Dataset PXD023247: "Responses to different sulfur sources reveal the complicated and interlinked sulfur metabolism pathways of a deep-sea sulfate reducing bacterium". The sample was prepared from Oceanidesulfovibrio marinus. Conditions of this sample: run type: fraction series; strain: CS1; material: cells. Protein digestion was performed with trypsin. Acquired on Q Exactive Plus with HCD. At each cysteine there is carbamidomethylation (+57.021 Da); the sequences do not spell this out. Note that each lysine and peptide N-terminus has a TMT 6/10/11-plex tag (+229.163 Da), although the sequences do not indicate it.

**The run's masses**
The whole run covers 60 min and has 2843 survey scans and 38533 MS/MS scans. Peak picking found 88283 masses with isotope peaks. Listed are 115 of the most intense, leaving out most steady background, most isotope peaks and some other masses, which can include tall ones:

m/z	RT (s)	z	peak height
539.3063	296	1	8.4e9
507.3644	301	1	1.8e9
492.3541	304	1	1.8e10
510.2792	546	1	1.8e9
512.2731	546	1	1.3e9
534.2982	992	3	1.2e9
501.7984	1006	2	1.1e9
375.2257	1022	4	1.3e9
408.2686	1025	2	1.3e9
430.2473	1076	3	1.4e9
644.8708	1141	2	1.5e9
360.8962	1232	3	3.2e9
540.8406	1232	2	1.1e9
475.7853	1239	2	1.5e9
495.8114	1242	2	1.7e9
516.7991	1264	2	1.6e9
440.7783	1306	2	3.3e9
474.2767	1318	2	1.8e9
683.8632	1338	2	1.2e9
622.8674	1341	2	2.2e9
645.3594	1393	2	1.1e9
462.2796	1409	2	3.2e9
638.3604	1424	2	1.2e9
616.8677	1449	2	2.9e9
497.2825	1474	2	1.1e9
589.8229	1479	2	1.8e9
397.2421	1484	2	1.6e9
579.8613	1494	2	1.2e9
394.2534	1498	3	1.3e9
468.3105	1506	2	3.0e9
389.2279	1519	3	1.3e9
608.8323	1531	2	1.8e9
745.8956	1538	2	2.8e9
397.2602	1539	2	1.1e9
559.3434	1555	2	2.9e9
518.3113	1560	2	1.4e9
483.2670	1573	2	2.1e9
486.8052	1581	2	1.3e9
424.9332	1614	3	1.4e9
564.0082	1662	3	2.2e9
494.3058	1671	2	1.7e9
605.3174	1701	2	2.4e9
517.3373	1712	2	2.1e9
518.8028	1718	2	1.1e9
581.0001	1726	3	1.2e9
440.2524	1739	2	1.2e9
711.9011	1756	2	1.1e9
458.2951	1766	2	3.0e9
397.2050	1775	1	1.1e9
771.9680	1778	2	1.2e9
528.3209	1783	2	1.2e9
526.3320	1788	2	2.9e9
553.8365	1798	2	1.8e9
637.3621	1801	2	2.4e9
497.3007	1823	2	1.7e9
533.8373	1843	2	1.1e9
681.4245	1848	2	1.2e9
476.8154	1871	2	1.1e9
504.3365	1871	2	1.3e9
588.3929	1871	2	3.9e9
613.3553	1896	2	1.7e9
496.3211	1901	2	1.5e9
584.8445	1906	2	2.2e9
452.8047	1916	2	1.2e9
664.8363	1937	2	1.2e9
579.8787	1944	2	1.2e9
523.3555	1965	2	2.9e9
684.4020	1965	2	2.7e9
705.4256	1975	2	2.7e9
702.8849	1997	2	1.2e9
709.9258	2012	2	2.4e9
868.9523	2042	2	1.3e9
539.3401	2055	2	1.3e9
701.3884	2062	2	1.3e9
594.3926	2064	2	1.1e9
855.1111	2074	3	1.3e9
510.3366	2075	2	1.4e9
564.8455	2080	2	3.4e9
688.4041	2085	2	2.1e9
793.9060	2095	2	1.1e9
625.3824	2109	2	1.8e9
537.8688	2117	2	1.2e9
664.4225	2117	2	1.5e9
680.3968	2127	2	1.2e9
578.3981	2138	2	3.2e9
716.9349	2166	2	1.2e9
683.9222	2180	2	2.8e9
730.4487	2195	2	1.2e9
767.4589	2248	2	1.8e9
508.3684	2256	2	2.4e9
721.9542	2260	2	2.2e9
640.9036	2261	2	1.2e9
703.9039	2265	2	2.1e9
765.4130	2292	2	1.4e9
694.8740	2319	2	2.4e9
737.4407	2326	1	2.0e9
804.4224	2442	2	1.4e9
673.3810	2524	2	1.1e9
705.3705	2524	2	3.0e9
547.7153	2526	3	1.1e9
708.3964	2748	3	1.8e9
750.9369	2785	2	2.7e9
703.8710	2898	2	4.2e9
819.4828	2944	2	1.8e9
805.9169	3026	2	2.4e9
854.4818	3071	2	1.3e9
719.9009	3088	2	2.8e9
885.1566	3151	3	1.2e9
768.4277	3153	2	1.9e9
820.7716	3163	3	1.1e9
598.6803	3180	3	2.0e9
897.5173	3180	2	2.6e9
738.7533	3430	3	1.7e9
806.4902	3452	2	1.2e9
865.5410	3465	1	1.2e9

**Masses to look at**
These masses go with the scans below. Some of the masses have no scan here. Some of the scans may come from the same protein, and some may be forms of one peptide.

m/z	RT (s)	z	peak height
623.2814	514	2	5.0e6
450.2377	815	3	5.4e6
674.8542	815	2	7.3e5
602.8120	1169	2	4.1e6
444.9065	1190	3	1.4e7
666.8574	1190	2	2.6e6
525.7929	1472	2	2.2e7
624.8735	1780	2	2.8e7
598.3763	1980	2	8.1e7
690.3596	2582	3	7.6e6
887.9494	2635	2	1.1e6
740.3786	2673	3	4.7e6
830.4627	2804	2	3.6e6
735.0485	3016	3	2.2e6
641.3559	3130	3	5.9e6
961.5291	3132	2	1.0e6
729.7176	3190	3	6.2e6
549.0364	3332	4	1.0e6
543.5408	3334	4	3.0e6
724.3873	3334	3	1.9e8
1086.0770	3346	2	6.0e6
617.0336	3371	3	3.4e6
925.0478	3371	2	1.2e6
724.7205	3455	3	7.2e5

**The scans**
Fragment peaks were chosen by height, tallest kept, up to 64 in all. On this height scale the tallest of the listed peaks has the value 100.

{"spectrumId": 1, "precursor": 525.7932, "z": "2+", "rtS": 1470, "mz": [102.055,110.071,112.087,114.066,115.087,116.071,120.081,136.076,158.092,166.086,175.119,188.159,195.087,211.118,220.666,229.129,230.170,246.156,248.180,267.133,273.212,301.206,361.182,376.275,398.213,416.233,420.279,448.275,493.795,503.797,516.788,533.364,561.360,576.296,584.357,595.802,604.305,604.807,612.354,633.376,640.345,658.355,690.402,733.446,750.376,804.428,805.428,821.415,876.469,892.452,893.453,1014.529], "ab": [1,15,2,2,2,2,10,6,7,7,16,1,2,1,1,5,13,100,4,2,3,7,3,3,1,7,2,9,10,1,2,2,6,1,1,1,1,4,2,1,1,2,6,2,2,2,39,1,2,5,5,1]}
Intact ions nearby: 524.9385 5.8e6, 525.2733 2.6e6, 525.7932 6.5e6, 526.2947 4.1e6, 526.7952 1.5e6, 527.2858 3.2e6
Fragment ions:
mz,ion
175.119,y1
246.156,y2
361.182,y3
750.376,y6
301.206,b1
448.275,b2
561.360,b3
690.402,b4
805.428,b5
876.469,b6
158.092,y1-NH3
229.129,y2-NH3
273.212,a1
420.279,a2
533.364,a3
516.788,prec-H2O 2+
102.055,imm E
112.087,imm R-NH3
120.081,imm F
230.170,cleaved tag
Suggested sequence: AFIEDAR [firm]
From: DUF4911 domain-containing protein (E8L03_18265, A0ABX6NJ97)

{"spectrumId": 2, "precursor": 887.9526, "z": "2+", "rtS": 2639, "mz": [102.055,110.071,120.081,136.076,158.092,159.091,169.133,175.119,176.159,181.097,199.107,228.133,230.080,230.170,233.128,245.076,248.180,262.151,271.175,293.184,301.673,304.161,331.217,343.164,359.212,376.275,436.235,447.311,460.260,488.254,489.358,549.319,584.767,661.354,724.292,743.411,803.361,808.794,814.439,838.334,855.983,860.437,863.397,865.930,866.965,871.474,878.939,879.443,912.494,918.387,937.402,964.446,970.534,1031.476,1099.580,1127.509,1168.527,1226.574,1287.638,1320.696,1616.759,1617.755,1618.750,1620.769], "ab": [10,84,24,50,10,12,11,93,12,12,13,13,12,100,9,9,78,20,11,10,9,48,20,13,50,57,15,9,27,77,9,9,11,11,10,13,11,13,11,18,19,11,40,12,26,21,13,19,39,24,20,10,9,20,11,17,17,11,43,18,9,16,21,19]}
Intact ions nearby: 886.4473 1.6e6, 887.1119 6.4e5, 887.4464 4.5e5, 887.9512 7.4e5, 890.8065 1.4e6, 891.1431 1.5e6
Fragment ions:
mz,ion
175.119,y1
549.319,y4
912.494,y7
1287.638,y10
359.212,b1
488.254,b2
863.397,b5
964.446,b6
1127.509,b7
1226.574,b8
158.092,y1-NH3
271.175,y2-NH3
331.217,a1
460.260,a2
878.939,prec-H2O 2+
102.055,imm E
120.081,imm F
136.076,imm Y
230.170,cleaved tag
879.443,prec-H2O 2+ M+1
Suggested sequence: EEPYDTYVFNLR [good]
From: ABC transporter substrate-binding protein (E8L03_19960, A0ABX6NLX7)

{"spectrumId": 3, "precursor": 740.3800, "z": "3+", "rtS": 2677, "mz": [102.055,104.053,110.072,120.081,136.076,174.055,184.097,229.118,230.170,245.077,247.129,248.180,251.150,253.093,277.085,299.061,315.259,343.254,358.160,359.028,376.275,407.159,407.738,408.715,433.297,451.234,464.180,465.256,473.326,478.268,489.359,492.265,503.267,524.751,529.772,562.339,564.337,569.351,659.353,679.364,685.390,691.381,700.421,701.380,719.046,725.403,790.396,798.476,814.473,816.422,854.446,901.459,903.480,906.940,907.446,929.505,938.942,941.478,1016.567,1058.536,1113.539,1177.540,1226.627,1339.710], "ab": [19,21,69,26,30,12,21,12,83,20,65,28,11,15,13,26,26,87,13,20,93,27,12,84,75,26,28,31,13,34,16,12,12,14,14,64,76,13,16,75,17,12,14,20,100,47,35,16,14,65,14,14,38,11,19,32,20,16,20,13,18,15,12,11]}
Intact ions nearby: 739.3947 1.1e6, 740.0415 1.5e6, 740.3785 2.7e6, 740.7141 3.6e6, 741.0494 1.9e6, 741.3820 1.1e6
Fragment ions:
mz,ion
376.275,y1
564.337,y3
679.364,y4
816.422,y5
408.715,y5 2+
929.505,y6
465.256,y6 2+
938.942,y13 2+
343.254,b1
569.351,b3
901.459,b5
1177.540,b7
906.940,y13-CH4SO 2+
1113.539,b7-CH4SO
1226.627,b8-CH4SO
1339.710,b9-CH4SO
315.259,a1
719.046,prec-CH4SO 3+
102.055,imm E
104.053,imm M
110.072,imm H
230.170,cleaved tag
907.446,y13-CH4SO 2+ M+1
Suggested sequence: LPENW(diox)M(ox)EILHDGMK [good]
From: (Fe-S)-binding protein (DQK91_17340, A0A6P1ZEM3)

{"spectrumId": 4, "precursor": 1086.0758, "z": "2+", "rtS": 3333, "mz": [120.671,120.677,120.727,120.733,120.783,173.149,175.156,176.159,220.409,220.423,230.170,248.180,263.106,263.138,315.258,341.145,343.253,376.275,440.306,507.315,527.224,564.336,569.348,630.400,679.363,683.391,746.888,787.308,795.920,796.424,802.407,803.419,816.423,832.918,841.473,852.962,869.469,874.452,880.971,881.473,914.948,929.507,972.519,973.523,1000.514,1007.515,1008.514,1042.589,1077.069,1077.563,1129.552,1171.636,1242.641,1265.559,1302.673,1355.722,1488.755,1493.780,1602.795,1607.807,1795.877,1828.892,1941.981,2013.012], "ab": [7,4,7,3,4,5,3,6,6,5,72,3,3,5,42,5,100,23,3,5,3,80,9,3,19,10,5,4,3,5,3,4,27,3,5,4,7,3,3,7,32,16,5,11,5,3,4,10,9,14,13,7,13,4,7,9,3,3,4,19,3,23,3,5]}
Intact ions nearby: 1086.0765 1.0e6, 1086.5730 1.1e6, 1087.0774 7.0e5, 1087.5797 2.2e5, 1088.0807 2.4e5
Relative to scan 3, this peptide measures about 47.98 Da lighter. The peaks in common include scan 3's b1, b3, y1, y3, y4, y5 and y6. Moved by the same mass, divided by the ion's charge: scan 3's b7 to 1129.552, y13 2+ to 914.948.
Fragment ions:
mz,ion
376.275,y1
507.315,y2
564.336,y3
679.363,y4
816.423,y5
929.507,y6
1042.589,y7
1171.636,y8
1302.673,y9
1488.755,y10
1602.795,y11
1828.892,y13
914.948,y13 2+
343.253,b1
440.306,b2
569.348,b3
683.391,b4
869.469,b5
1000.514,b6
1129.552,b7
1242.641,b8
1355.722,b9
746.888,b10 2+
1607.807,b11
832.918,b12 2+
1795.877,b13
315.258,a1
841.473,a5
972.519,a6
1077.069,prec-H2O 2+
1077.563,prec-NH3 2+
341.145,internal PEN
527.224,internal PENW
787.308,internal PENWME
230.170,cleaved tag
Suggested sequence: LPENWMEILHDGMK [firm]
From: (Fe-S)-binding protein (DQK91_17340, A0A6P1ZEM3)

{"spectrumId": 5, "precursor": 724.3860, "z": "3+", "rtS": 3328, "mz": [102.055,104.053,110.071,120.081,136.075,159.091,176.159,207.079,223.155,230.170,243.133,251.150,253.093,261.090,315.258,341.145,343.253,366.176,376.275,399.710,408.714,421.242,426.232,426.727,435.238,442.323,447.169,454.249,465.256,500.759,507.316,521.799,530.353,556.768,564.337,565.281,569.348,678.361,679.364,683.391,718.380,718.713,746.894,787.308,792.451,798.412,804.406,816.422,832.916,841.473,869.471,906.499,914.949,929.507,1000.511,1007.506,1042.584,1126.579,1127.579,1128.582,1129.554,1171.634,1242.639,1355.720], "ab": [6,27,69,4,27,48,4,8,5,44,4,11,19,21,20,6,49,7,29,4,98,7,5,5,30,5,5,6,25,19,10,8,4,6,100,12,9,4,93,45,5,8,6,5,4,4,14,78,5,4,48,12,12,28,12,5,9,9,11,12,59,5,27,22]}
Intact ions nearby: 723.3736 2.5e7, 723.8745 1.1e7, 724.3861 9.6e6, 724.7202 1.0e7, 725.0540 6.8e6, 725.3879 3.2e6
Same neutral mass as scan 4, in a different charge state and at about the same time. The peaks in common include that scan's y2, y3, y4, y5, y6, y7, y8 and y13 2+.
Fragment ions:
mz,ion
376.275,y1
507.316,y2
564.337,y3
679.364,y4
816.422,y5
408.714,y5 2+
929.507,y6
465.256,y6 2+
1042.584,y7
521.799,y7 2+
1171.634,y8
914.949,y13 2+
343.253,b1
569.348,b3
683.391,b4
869.471,b5
1000.511,b6
1129.554,b7
1242.639,b8
1355.720,b9
746.894,b10 2+
804.406,b11 2+
832.916,b12 2+
798.412,y5-H2O
399.710,y5-H2O 2+
315.258,a1
841.473,a5
718.380,prec-H2O 3+
718.713,prec-NH3 3+
223.155,internal LH-CO
243.133,internal EI
251.150,internal LH
253.093,internal HD
261.090,internal ME
341.145,internal PEN
366.176,internal LHD
447.169,internal WME
787.308,internal PENWME
102.055,imm E
104.053,imm M
110.071,imm H
159.091,imm W
230.170,cleaved tag
Suggested sequence: LPENWMEILHDGMK [firm]
From: (Fe-S)-binding protein (DQK91_17340, A0A6P1ZEM3)

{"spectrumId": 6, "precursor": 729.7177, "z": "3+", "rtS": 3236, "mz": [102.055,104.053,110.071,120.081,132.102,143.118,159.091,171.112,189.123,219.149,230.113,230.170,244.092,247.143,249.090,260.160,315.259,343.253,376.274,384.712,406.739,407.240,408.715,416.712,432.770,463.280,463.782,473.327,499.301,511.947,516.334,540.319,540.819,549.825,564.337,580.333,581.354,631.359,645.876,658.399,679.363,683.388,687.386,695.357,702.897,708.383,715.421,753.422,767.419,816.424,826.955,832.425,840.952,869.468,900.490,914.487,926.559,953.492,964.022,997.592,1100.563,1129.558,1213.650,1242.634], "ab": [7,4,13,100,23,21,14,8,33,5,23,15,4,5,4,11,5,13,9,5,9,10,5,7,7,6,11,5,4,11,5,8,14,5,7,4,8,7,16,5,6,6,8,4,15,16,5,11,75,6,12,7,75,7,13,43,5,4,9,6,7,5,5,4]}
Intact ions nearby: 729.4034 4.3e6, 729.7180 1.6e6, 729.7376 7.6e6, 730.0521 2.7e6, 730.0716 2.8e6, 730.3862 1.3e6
Against scan 4, the neutral mass is about 15.99 Da heavier. The peaks in common include scan 4's b1, b4, b5, y1, y3, y4 and y5.
Fragment ions:
mz,ion
376.274,y1
564.337,y3
679.363,y4
816.424,y5
408.715,y5 2+
343.253,b1
683.388,b4
869.468,b5
315.259,a1
708.383,prec-CH4SO 3+
102.055,imm E
104.053,imm M
110.071,imm H
159.091,imm W
230.170,cleaved tag
Suggested sequence: LPENWM(ox)EILHDGMK [fair] or LPENWMEILHDGM(ox)K [speculative]
Same sequence; the site is what is uncertain.
From: (Fe-S)-binding protein (DQK91_17340, A0A6P1ZEM3)

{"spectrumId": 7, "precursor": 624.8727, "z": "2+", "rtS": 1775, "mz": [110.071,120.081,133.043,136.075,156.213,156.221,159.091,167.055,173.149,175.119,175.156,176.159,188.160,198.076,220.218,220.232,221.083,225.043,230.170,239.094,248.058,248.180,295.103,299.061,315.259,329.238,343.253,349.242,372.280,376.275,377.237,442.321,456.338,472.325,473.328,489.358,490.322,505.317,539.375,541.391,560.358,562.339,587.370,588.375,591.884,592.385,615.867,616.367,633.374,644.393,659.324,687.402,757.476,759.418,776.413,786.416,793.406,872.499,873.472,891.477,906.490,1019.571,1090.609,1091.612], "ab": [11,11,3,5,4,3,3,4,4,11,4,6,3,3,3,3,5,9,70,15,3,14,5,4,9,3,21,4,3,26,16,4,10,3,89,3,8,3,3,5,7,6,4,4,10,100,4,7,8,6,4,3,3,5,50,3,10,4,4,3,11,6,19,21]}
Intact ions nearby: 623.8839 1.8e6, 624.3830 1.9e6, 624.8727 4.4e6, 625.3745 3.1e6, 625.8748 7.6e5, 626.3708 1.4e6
Fragment ions:
mz,ion
376.275,y1
473.328,y2
759.418,y6
872.499,y7
377.237,b1
490.322,b2
776.413,b6
873.472,b7
349.242,a1
615.867,prec-H2O 2+
120.081,imm F
230.170,cleaved tag
Suggested sequence: FIGGGDPK [good]
From: (Fe-S)-binding protein (DQK91_17340, A0A6P1ZEM3)

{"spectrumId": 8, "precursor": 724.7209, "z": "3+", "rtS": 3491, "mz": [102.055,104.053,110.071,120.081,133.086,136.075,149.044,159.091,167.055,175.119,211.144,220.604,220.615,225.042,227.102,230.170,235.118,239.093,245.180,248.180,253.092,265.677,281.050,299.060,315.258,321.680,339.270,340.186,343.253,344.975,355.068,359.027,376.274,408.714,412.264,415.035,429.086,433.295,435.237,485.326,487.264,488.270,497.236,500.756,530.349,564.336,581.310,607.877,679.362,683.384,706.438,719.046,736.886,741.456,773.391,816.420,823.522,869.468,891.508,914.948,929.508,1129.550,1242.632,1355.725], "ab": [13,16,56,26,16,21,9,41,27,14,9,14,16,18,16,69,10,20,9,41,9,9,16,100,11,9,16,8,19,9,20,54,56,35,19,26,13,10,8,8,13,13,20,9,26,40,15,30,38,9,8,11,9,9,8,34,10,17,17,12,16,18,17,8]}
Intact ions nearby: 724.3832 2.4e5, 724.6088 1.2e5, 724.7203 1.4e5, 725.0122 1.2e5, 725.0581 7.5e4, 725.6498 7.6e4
Fragment ions:
mz,ion
376.274,y1
564.336,y3
679.362,y4
340.186,y4 2+
816.420,y5
408.714,y5 2+
929.508,y6
914.948,y13 2+
343.253,b1
683.384,b4
869.468,b5
1129.550,b7
1242.632,b8
1355.725,b9
315.258,a1
102.055,imm E
104.053,imm M
110.071,imm H
159.091,imm W
230.170,cleaved tag
Suggested sequence: LPENWMEILHDGMK at M+1 [firm]
From: (Fe-S)-binding protein (DQK91_17340, A0A6P1ZEM3)

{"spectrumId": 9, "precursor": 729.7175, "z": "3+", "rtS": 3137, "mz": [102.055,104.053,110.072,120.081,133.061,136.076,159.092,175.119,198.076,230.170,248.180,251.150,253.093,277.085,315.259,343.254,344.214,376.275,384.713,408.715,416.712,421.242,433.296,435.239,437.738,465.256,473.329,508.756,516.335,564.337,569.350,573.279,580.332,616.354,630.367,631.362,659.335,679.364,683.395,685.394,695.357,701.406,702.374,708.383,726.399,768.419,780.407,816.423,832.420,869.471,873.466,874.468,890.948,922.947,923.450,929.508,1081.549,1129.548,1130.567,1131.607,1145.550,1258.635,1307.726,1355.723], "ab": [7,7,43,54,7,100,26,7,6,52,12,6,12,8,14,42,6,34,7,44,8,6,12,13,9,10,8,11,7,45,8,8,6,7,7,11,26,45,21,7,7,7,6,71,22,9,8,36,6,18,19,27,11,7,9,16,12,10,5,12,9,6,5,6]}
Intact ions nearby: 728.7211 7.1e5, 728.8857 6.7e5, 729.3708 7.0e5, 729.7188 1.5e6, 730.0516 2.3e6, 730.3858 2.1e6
Against scan 4, the neutral mass is about 15.99 Da heavier. Shared peaks include scan 4's b3, b4, b5, y1, y3, y4, y5 and y6. Shifted by that mass, divided by the ion's charge: scan 4's b7 to 1145.550, b8 to 1258.635, y13 2+ to 922.947.
Fragment ions:
mz,ion
376.275,y1
564.337,y3
679.364,y4
816.423,y5
408.715,y5 2+
929.508,y6
465.256,y6 2+
922.947,y13 2+
343.254,b1
569.350,b3
683.395,b4
869.471,b5
1145.550,b7
1258.635,b8
890.948,y13-CH4SO 2+
1081.549,b7-CH4SO
1307.726,b9-CH4SO
315.259,a1
708.383,prec-CH4SO 3+
102.055,imm E
104.053,imm M
110.072,imm H
159.092,imm W
230.170,cleaved tag
923.450,y13 2+ M+1
Suggested sequence: LPENWM(ox)EILHDGMK [firm]
From: (Fe-S)-binding protein (DQK91_17340, A0A6P1ZEM3)

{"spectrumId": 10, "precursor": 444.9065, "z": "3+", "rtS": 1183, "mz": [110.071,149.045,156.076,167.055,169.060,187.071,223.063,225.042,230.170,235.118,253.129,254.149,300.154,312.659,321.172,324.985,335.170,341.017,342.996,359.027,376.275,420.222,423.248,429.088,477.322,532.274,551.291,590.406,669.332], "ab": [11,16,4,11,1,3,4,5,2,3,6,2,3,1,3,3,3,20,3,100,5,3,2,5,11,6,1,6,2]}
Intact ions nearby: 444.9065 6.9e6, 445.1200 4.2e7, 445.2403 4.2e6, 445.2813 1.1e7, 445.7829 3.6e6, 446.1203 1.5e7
Fragment ions:
mz,ion
156.076,y1
253.129,y2
551.291,y5
532.274,b3
669.332,b4
335.170,b4 2+
420.222,b6 2+
235.118,y2-H2O
110.071,imm H
230.170,cleaved tag
Suggested sequence: MGNHLGIQPH [good]
From: (Fe-S)-binding protein (DQK91_17340, A0A6P1ZEM3)

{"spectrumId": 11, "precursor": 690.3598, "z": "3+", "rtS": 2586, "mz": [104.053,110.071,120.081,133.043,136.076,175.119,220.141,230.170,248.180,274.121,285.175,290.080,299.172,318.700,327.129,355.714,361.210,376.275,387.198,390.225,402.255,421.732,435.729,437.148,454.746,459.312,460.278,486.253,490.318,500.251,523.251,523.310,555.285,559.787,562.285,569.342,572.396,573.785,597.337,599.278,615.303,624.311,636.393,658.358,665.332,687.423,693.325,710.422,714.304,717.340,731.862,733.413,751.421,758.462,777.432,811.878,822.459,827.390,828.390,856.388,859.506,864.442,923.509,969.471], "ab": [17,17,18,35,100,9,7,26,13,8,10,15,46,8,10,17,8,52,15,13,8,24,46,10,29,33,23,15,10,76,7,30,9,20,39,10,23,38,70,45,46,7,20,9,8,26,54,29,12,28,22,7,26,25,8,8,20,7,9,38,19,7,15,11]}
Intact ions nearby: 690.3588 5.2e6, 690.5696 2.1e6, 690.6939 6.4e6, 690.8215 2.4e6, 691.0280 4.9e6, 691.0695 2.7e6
Fragment ions:
mz,ion
376.275,y1
523.310,y2
636.393,y3
318.700,y3 2+
751.421,y4
822.459,y5
923.509,y6
361.210,b1
460.278,b2
597.337,b3
299.172,b3 2+
710.422,b4
355.714,b4 2+
435.729,b5 2+
500.251,b6 2+
573.785,b7 2+
624.311,b8 2+
717.340,b10 2+
459.312,y2-CH4SO
572.396,y3-CH4SO
687.423,y4-CH4SO
733.413,y4-H2O
758.462,y5-CH4SO
859.506,y6-CH4SO
615.303,b8-H2O 2+
569.342,a3
274.121,internal IC
290.080,internal CE
437.148,internal CEF
104.053,imm M
110.071,imm H
120.081,imm F
133.043,imm C(cam)
230.170,cleaved tag
Suggested sequence: MVHICEFTADLM(ox)K [firm]
From: (Fe-S)-binding protein (DQK91_17340, A0A6P1ZEM3)

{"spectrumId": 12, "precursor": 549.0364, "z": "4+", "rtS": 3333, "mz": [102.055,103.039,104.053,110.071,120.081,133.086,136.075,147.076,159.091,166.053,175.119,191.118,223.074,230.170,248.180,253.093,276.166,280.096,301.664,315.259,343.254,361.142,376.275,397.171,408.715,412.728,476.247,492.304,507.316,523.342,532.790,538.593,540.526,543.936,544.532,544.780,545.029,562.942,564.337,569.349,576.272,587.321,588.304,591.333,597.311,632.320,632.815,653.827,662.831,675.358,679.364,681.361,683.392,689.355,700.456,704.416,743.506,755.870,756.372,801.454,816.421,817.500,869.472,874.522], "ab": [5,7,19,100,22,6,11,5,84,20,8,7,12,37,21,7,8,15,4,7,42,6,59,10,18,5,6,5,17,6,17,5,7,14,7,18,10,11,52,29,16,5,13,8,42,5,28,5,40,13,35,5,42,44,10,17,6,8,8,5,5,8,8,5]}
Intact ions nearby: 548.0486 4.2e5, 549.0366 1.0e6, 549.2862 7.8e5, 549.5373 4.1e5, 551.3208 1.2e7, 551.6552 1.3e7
Fragment ions: no assignments
Suggested sequence: unknown

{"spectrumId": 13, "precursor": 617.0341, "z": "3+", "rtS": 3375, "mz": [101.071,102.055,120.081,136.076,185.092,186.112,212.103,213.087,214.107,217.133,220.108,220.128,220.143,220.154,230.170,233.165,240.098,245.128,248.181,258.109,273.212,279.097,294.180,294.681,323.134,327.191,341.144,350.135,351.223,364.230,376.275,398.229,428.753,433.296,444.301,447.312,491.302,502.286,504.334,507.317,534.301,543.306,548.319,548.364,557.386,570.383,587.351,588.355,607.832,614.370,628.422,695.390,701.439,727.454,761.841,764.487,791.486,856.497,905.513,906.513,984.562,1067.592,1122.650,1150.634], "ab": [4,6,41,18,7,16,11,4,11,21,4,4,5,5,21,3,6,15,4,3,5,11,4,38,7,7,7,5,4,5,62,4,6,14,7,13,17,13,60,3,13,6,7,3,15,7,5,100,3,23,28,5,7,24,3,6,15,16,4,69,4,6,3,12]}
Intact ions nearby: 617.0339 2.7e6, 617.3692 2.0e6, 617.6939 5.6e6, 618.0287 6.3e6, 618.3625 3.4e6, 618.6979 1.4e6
Fragment ions:
mz,ion
376.275,y1
447.312,y2
504.334,y3
764.487,y5
614.370,b4
727.454,b5
856.497,b6
984.562,b7
1067.592,b8-H2O
444.301,a2
101.071,imm Q
102.055,imm E
120.081,imm F
230.170,cleaved tag
Suggested sequence: ELAAIEQTFLGAK [firm]
From: YkgJ family cysteine cluster protein (DQK91_01895, A0A6P1ZQY3)

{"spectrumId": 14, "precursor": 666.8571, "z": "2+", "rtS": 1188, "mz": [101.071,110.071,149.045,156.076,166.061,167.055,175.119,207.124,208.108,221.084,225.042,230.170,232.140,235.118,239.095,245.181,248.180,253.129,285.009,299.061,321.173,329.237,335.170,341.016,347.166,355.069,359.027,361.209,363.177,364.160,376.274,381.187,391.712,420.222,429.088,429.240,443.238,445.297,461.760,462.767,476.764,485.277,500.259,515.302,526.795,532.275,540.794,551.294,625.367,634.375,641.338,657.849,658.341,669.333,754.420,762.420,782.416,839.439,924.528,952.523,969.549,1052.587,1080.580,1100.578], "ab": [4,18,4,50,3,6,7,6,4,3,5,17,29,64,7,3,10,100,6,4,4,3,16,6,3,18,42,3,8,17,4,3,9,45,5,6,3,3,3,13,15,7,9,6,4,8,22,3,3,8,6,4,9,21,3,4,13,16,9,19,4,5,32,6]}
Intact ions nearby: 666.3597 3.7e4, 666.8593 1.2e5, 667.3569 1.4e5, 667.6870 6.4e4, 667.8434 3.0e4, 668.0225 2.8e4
Same neutral mass as scan 10, at another charge and at about the same time. Shared peaks include that scan's b3, b4, b6 2+, y1, y2 and y5.
Fragment ions:
mz,ion
156.076,y1
253.129,y2
381.187,y3
551.294,y5
361.209,b1
532.275,b3
669.333,b4
782.416,b5
391.712,b5 2+
839.439,b6
420.222,b6 2+
952.523,b7
476.764,b7 2+
1080.580,b8
540.794,b8 2+
235.118,y2-H2O
363.177,y3-H2O
364.160,y3-NH3
641.338,a4
754.420,a5
924.528,a7
1052.587,a8
657.849,prec-H2O 2+
658.341,prec-NH3 2+
101.071,imm Q
110.071,imm H
230.170,cleaved tag
Suggested sequence: MGNHLGIQPH [firm]
From: (Fe-S)-binding protein (DQK91_17340, A0A6P1ZEM3)

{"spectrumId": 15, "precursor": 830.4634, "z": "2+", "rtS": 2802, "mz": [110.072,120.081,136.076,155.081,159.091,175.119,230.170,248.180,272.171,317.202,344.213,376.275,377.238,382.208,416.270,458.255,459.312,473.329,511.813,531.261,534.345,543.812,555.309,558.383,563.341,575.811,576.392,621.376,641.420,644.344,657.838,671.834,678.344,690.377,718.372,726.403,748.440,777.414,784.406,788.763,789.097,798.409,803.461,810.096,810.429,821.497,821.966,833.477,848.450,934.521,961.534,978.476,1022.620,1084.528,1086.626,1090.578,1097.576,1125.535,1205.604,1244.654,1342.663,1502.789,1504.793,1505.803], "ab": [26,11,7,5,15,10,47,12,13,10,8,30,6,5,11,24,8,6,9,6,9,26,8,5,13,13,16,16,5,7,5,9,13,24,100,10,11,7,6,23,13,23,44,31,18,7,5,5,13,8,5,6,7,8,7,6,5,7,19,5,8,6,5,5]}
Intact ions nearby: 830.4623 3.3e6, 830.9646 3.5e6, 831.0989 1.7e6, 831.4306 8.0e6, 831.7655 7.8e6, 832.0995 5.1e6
Fragment ions:
mz,ion
376.275,y1
576.392,y3
748.440,y5
934.521,y6
1097.576,y7
1244.654,y8
317.202,b1
416.270,b2
563.341,b3
726.403,b4
1084.528,b7
558.383,y3-H2O
120.081,imm F
136.076,imm Y
159.091,imm W
230.170,cleaved tag
Suggested sequence: SVFYWGDTVK [firm]
From: Type I-E CRISPR-associated protein Cse2/CasB (casB, A0ABX6NBQ0)
Likely co-fragmented peptide: FWDVALEDHPGVQM(ox)VM(ox)K [z=3] - b3 678.344, b4 777.414, b5 848.450, b6 961.534, b7 1090.578, b8 1205.604, b9 1342.663

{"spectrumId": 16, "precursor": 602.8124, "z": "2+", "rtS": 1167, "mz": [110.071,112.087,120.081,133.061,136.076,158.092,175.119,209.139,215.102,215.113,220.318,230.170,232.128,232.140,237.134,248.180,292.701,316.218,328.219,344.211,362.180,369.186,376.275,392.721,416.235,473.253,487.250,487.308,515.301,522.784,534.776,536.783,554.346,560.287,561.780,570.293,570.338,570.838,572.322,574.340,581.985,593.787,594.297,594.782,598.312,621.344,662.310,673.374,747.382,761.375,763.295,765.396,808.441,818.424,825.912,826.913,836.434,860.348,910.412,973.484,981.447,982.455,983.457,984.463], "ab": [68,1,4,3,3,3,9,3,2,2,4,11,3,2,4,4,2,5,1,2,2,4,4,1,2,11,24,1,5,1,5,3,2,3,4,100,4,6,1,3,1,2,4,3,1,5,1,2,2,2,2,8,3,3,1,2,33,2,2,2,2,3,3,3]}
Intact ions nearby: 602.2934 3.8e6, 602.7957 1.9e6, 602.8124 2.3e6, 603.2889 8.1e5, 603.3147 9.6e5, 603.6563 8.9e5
Fragment ions:
mz,ion
133.061,y1
232.128,y2
369.186,y3
621.344,b3
765.396,b5
836.434,b6
973.484,b7
487.250,b7 2+
536.783,b8 2+
215.102,y2-NH3
747.382,b5-H2O
818.424,b6-H2O
808.441,a6
594.297,prec-NH3 2+
209.139,internal HV-CO
237.134,internal HV
110.071,imm H
136.076,imm Y
230.170,cleaved tag
Suggested sequence: YLDGSAHVN [good]
From: Type I-E CRISPR-associated protein Cse2/CasB (casB, A0ABX6NBQ0)

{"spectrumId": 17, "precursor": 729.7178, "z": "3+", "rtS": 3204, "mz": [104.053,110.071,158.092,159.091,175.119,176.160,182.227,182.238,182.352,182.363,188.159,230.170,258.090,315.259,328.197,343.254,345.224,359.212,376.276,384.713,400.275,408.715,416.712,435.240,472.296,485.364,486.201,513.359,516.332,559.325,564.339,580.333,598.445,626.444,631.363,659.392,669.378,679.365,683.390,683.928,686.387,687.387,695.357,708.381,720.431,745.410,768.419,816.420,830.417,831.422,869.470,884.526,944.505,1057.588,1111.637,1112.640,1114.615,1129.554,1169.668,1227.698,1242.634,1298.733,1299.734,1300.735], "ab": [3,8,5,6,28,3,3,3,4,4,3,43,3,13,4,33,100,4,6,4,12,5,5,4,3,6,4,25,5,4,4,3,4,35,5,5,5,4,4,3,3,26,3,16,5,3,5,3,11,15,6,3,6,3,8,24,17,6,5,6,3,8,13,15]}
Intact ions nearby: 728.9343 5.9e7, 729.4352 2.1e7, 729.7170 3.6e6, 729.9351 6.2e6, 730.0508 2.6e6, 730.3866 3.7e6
The same precursor as scan 9. A modification may sit on another residue here, which would move the fragments between the two sites. The peaks in common include that scan's b1, b4, b5 and y1.
Fragment ions:
mz,ion
376.276,y1
580.333,y3
695.357,y4
416.712,y5 2+
343.254,b1
683.390,b4
869.470,b5
1129.554,b7
1242.634,b8
516.332,y3-CH4SO
631.363,y4-CH4SO
768.419,y5-CH4SO
384.713,y5-CH4SO 2+
315.259,a1
708.381,prec-CH4SO 3+
104.053,imm M
110.071,imm H
159.091,imm W
230.170,cleaved tag
Suggested sequence: LPENWMEILHDGM(ox)K [tentative] or LPENWM(ox)EILHDGMK [tentative]
Same sequence; the site is what is uncertain.
From: (Fe-S)-binding protein (DQK91_17340, A0A6P1ZEM3)
Likely co-fragmented peptide: LGLLPCLDGIR [z=2] - y1 175.119, y3 345.224, b2 400.275, b3 513.359, b4 626.444, y7 830.417, b8 1111.637

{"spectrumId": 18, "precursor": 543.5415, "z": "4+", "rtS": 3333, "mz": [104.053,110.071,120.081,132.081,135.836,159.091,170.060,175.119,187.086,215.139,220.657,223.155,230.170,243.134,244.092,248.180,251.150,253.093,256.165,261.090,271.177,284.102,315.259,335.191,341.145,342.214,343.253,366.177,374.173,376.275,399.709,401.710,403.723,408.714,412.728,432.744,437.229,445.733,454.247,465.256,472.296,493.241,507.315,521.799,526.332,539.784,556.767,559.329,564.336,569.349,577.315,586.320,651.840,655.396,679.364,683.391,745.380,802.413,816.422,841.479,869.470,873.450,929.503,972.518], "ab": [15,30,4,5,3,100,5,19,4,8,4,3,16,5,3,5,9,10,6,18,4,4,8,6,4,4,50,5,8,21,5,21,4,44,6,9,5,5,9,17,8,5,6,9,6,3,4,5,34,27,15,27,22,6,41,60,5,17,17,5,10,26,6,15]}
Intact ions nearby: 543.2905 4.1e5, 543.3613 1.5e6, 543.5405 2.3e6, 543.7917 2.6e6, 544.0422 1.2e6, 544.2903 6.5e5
The same neutral mass as scan 4, in a different charge state and at about the same time. Shared peaks include that scan's b4, b5, y1, y2, y3, y4, y5 and y6.
Fragment ions:
mz,ion
376.275,y1
507.315,y2
564.336,y3
679.364,y4
816.422,y5
408.714,y5 2+
929.503,y6
465.256,y6 2+
521.799,y7 2+
586.320,y8 2+
651.840,y9 2+
343.253,b1
569.349,b3
683.391,b4
869.470,b5
399.709,y5-H2O 2+
577.315,y8-H2O 2+
315.259,a1
655.396,a4
841.479,a5
215.139,internal EI-CO
223.155,internal LH-CO
243.134,internal EI
244.092,internal EN
251.150,internal LH
253.093,internal HD
261.090,internal ME
341.145,internal PEN
366.177,internal LHD
374.173,internal MEI
104.053,imm M
110.071,imm H
159.091,imm W
230.170,cleaved tag
Suggested sequence: LPENWMEILHDGMK [firm]
From: (Fe-S)-binding protein (DQK91_17340, A0A6P1ZEM3)

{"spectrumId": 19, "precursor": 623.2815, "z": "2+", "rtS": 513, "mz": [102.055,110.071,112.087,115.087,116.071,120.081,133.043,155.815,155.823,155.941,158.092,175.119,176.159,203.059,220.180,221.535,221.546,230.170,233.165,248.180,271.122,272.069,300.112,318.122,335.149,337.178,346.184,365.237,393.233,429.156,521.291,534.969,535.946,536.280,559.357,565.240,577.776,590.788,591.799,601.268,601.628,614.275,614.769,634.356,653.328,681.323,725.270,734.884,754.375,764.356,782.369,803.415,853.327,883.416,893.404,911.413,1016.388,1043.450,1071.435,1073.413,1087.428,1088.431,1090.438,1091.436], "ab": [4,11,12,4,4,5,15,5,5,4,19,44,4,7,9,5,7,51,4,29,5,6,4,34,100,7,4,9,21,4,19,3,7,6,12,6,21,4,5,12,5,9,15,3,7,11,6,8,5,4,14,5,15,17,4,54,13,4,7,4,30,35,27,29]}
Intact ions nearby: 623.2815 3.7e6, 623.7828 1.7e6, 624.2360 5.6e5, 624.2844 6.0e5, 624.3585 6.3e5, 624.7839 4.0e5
Fragment ions:
mz,ion
175.119,y1
335.149,y2
565.240,y4
725.270,y5
853.327,y6
393.233,b1
521.291,b2
681.323,b3
782.369,b4
911.413,b5
1071.435,b6
158.092,y1-NH3
318.122,y2-NH3
764.356,b4-H2O
893.404,b5-H2O
365.237,a1
653.328,a3
754.375,a4
883.416,a5
1043.450,a6
614.275,prec-H2O 2+
614.769,prec-NH3 2+
102.055,imm E
112.087,imm R-NH3
133.043,imm C(cam)
230.170,cleaved tag
Suggested sequence: YQCTECR [firm]
From: (Fe-S)-binding protein (DQK91_17340, A0A6P1ZEM3)

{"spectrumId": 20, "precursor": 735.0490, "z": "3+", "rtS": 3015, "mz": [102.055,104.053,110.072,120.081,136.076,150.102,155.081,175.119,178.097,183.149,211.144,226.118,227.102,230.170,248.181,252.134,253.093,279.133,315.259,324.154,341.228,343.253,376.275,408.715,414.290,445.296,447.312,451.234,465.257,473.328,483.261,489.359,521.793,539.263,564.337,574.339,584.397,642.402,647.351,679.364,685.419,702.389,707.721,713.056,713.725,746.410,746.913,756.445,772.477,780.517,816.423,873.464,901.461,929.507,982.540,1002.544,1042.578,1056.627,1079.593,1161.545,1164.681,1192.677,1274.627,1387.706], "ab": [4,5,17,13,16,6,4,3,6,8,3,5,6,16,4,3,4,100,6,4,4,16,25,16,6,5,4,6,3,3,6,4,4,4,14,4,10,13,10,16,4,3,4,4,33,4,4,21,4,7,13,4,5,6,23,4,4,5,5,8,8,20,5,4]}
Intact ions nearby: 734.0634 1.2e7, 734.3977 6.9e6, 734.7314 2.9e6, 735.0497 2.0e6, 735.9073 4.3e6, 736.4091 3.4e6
Relative to scan 3, the neutral mass is about 15.99 Da lighter. Recurring here: scan 3's b5, y1, y3, y4, y5, y5 2+, y6 and y6 2+. Moved by the same mass: scan 3's b7 to 1161.545.
Fragment ions:
mz,ion
376.275,y1
564.337,y3
679.364,y4
816.423,y5
408.715,y5 2+
929.507,y6
465.257,y6 2+
521.793,y7 2+
343.253,b1
901.461,b5
1161.545,b7
1274.627,b8
1387.706,b9
315.259,a1
873.464,a5
102.055,imm E
104.053,imm M
110.072,imm H
230.170,cleaved tag
Suggested sequence: LPENW(diox)MEILHDGMK [good]
From: (Fe-S)-binding protein (DQK91_17340, A0A6P1ZEM3)

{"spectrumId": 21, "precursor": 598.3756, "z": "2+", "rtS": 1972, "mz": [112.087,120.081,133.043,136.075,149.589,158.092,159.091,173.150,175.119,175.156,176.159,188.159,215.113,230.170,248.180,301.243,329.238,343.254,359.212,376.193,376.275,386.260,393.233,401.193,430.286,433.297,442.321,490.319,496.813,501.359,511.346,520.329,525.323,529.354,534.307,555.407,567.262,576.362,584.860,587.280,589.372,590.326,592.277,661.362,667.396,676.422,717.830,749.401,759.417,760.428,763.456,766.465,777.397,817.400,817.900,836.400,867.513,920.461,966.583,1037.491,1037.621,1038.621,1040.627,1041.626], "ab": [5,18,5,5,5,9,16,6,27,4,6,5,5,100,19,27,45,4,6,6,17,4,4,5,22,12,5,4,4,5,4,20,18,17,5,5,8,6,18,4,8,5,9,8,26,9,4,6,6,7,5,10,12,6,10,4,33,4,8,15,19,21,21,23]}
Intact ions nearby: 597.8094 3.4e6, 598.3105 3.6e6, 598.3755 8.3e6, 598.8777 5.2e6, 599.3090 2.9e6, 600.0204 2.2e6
Fragment ions:
mz,ion
376.275,y1
433.297,y2
520.329,y3
667.396,y4
766.465,y5
867.513,y6
329.238,b1
430.286,b2
529.354,b3
676.422,b4
763.456,b5
511.346,b3-H2O
301.243,a1
501.359,a3
589.372,prec-H2O 2+
120.081,imm F
230.170,cleaved tag
Suggested sequence: VTVFSGK [firm]
From: Type I-E CRISPR-associated protein Cse2/CasB (casB, A0ABX6NBQ0)

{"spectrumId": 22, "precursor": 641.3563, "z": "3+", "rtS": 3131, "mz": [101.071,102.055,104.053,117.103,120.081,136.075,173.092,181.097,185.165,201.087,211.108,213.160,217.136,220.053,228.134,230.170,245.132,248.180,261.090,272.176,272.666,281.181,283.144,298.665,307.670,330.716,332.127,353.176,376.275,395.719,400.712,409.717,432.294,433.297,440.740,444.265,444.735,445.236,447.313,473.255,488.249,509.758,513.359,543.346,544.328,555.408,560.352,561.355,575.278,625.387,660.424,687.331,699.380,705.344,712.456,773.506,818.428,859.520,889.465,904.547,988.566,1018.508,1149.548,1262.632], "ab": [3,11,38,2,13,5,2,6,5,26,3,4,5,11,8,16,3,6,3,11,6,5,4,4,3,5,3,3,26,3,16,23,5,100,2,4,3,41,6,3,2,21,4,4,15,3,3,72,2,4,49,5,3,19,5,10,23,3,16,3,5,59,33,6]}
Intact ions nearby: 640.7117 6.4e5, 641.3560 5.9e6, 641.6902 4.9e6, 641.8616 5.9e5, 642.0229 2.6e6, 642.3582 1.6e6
Fragment ions:
mz,ion
376.275,y1
433.297,y2
561.355,y3
281.181,y3 2+
660.424,y4
330.716,y4 2+
773.506,y5
904.547,y6
444.265,b2
705.344,b4
818.428,b5
889.465,b6
1018.508,b7
1149.548,b8
1262.632,b9
543.346,y3-H2O
544.328,y3-NH3
272.666,y3-NH3 2+
687.331,b4-H2O
173.092,internal AE-CO
185.165,internal IV-CO
201.087,internal AE
213.160,internal IV
217.136,internal MI-CO
228.134,internal VQ
245.132,internal MI
261.090,internal EM
332.127,internal AEM
101.071,imm Q
102.055,imm E
104.053,imm M
230.170,cleaved tag
Suggested sequence: VDCTLAEMIVQGK [firm]
From: YkgJ family cysteine cluster protein (DQK91_01895, A0A6P1ZQY3)

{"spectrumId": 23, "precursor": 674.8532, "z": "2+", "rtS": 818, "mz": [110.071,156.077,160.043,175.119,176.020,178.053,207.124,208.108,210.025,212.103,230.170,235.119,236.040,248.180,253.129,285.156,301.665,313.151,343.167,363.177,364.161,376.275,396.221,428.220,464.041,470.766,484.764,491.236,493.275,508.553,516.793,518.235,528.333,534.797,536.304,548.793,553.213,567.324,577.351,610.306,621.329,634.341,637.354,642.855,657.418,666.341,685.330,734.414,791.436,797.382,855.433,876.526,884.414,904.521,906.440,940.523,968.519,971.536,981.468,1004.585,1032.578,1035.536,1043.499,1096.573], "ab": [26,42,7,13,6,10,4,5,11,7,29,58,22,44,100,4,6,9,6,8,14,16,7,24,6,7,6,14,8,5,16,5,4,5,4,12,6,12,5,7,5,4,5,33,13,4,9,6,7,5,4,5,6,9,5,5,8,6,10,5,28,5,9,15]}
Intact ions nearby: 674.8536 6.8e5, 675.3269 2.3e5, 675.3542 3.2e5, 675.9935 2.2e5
Against scan 14, the neutral mass is about 15.99 Da heavier. Shared peaks include scan 14's y1 and y2. Moved by the same mass, divided by the ion's charge: scan 14's b4 to 685.330, b6 to 855.433, b6 2+ to 428.220, b7 to 968.519, b7 2+ to 484.764.
Fragment ions:
mz,ion
156.077,y1
253.129,y2
685.330,b4
855.433,b6
428.220,b6 2+
968.519,b7
484.764,b7 2+
1096.573,b8
548.793,b8 2+
235.119,y2-H2O
363.177,y3-H2O
364.161,y3-NH3
621.329,b4-CH4SO
734.414,b5-CH4SO
791.436,b6-CH4SO
904.521,b7-CH4SO
1032.578,b8-CH4SO
940.523,a7
642.855,prec-CH4SO 2+
666.341,prec-NH3 2+
396.221,internal GIQP
110.071,imm H
230.170,cleaved tag
Suggested sequence: M(ox)GNHLGIQPH [firm]
From: (Fe-S)-binding protein (DQK91_17340, A0A6P1ZEM3)

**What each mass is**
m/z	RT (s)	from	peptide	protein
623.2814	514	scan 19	YQCTECR	(Fe-S)-binding protein (A0A6P1ZEM3)
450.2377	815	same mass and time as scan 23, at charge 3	M(ox)GNHLGIQPH	(Fe-S)-binding protein (A0A6P1ZEM3)
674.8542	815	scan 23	M(ox)GNHLGIQPH	(Fe-S)-binding protein (A0A6P1ZEM3)
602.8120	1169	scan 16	YLDGSAHVN	casB
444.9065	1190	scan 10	MGNHLGIQPH	(Fe-S)-binding protein (A0A6P1ZEM3)
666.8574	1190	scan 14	MGNHLGIQPH	(Fe-S)-binding protein (A0A6P1ZEM3)
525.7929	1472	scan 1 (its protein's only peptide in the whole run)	AFIEDAR	DUF4911 domain-containing protein (A0ABX6NJ97) (rests on one peptide)
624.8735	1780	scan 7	FIGGGDPK	(Fe-S)-binding protein (A0A6P1ZEM3)
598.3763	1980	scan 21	VTVFSGK	casB
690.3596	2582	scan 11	MVHICEFTADLM(ox)K	(Fe-S)-binding protein (A0A6P1ZEM3)
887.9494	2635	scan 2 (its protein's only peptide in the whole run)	EEPYDTYVFNLR	ABC transporter substrate-binding protein (A0ABX6NLX7) (rests on one peptide)
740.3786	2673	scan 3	LPENW(diox)M(ox)EILHDGMK	(Fe-S)-binding protein (A0A6P1ZEM3)
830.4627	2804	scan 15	SVFYWGDTVK	casB
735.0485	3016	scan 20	LPENW(diox)MEILHDGMK	(Fe-S)-binding protein (A0A6P1ZEM3)
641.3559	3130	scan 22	VDCTLAEMIVQGK	YkgJ family cysteine cluster protein (A0A6P1ZQY3)
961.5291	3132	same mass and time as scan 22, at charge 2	VDCTLAEMIVQGK	YkgJ family cysteine cluster protein (A0A6P1ZQY3)
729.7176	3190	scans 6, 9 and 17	LPENWM(ox)EILHDGMK	(Fe-S)-binding protein (A0A6P1ZEM3)
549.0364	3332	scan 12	unlabelled	-
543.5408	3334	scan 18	LPENWMEILHDGMK	(Fe-S)-binding protein (A0A6P1ZEM3)
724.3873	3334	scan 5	LPENWMEILHDGMK	(Fe-S)-binding protein (A0A6P1ZEM3)
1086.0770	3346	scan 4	LPENWMEILHDGMK	(Fe-S)-binding protein (A0A6P1ZEM3)
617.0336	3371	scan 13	ELAAIEQTFLGAK	YkgJ family cysteine cluster protein (A0A6P1ZQY3)
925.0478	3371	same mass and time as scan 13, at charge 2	ELAAIEQTFLGAK	YkgJ family cysteine cluster protein (A0A6P1ZQY3)
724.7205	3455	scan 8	LPENWMEILHDGMK at M+1	(Fe-S)-binding protein (A0A6P1ZEM3)

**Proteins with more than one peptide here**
- Scans 3, 4, 5, 6, 7, 8, 9, 10, 11, 14, 17, 18, 19, 20 and 23: 5 peptides of (Fe-S)-binding protein (DQK91_17340, A0A6P1ZEM3). These scans cover residues 63-76, 105-112, 159-165, 208-217 and 367-379 of its 535 residues.
- Scans 13 and 22: 2 peptides of YkgJ family cysteine cluster protein (DQK91_01895, A0A6P1ZQY3). These scans cover residues 150-162 and 169-181 of its 183 residues.
- Scans 15, 16 and 21: 3 peptides of Type I-E CRISPR-associated protein Cse2/CasB (casB, A0ABX6NBQ0). These scans cover residues 82-88, 132-140 and 145-154 of its 164 residues.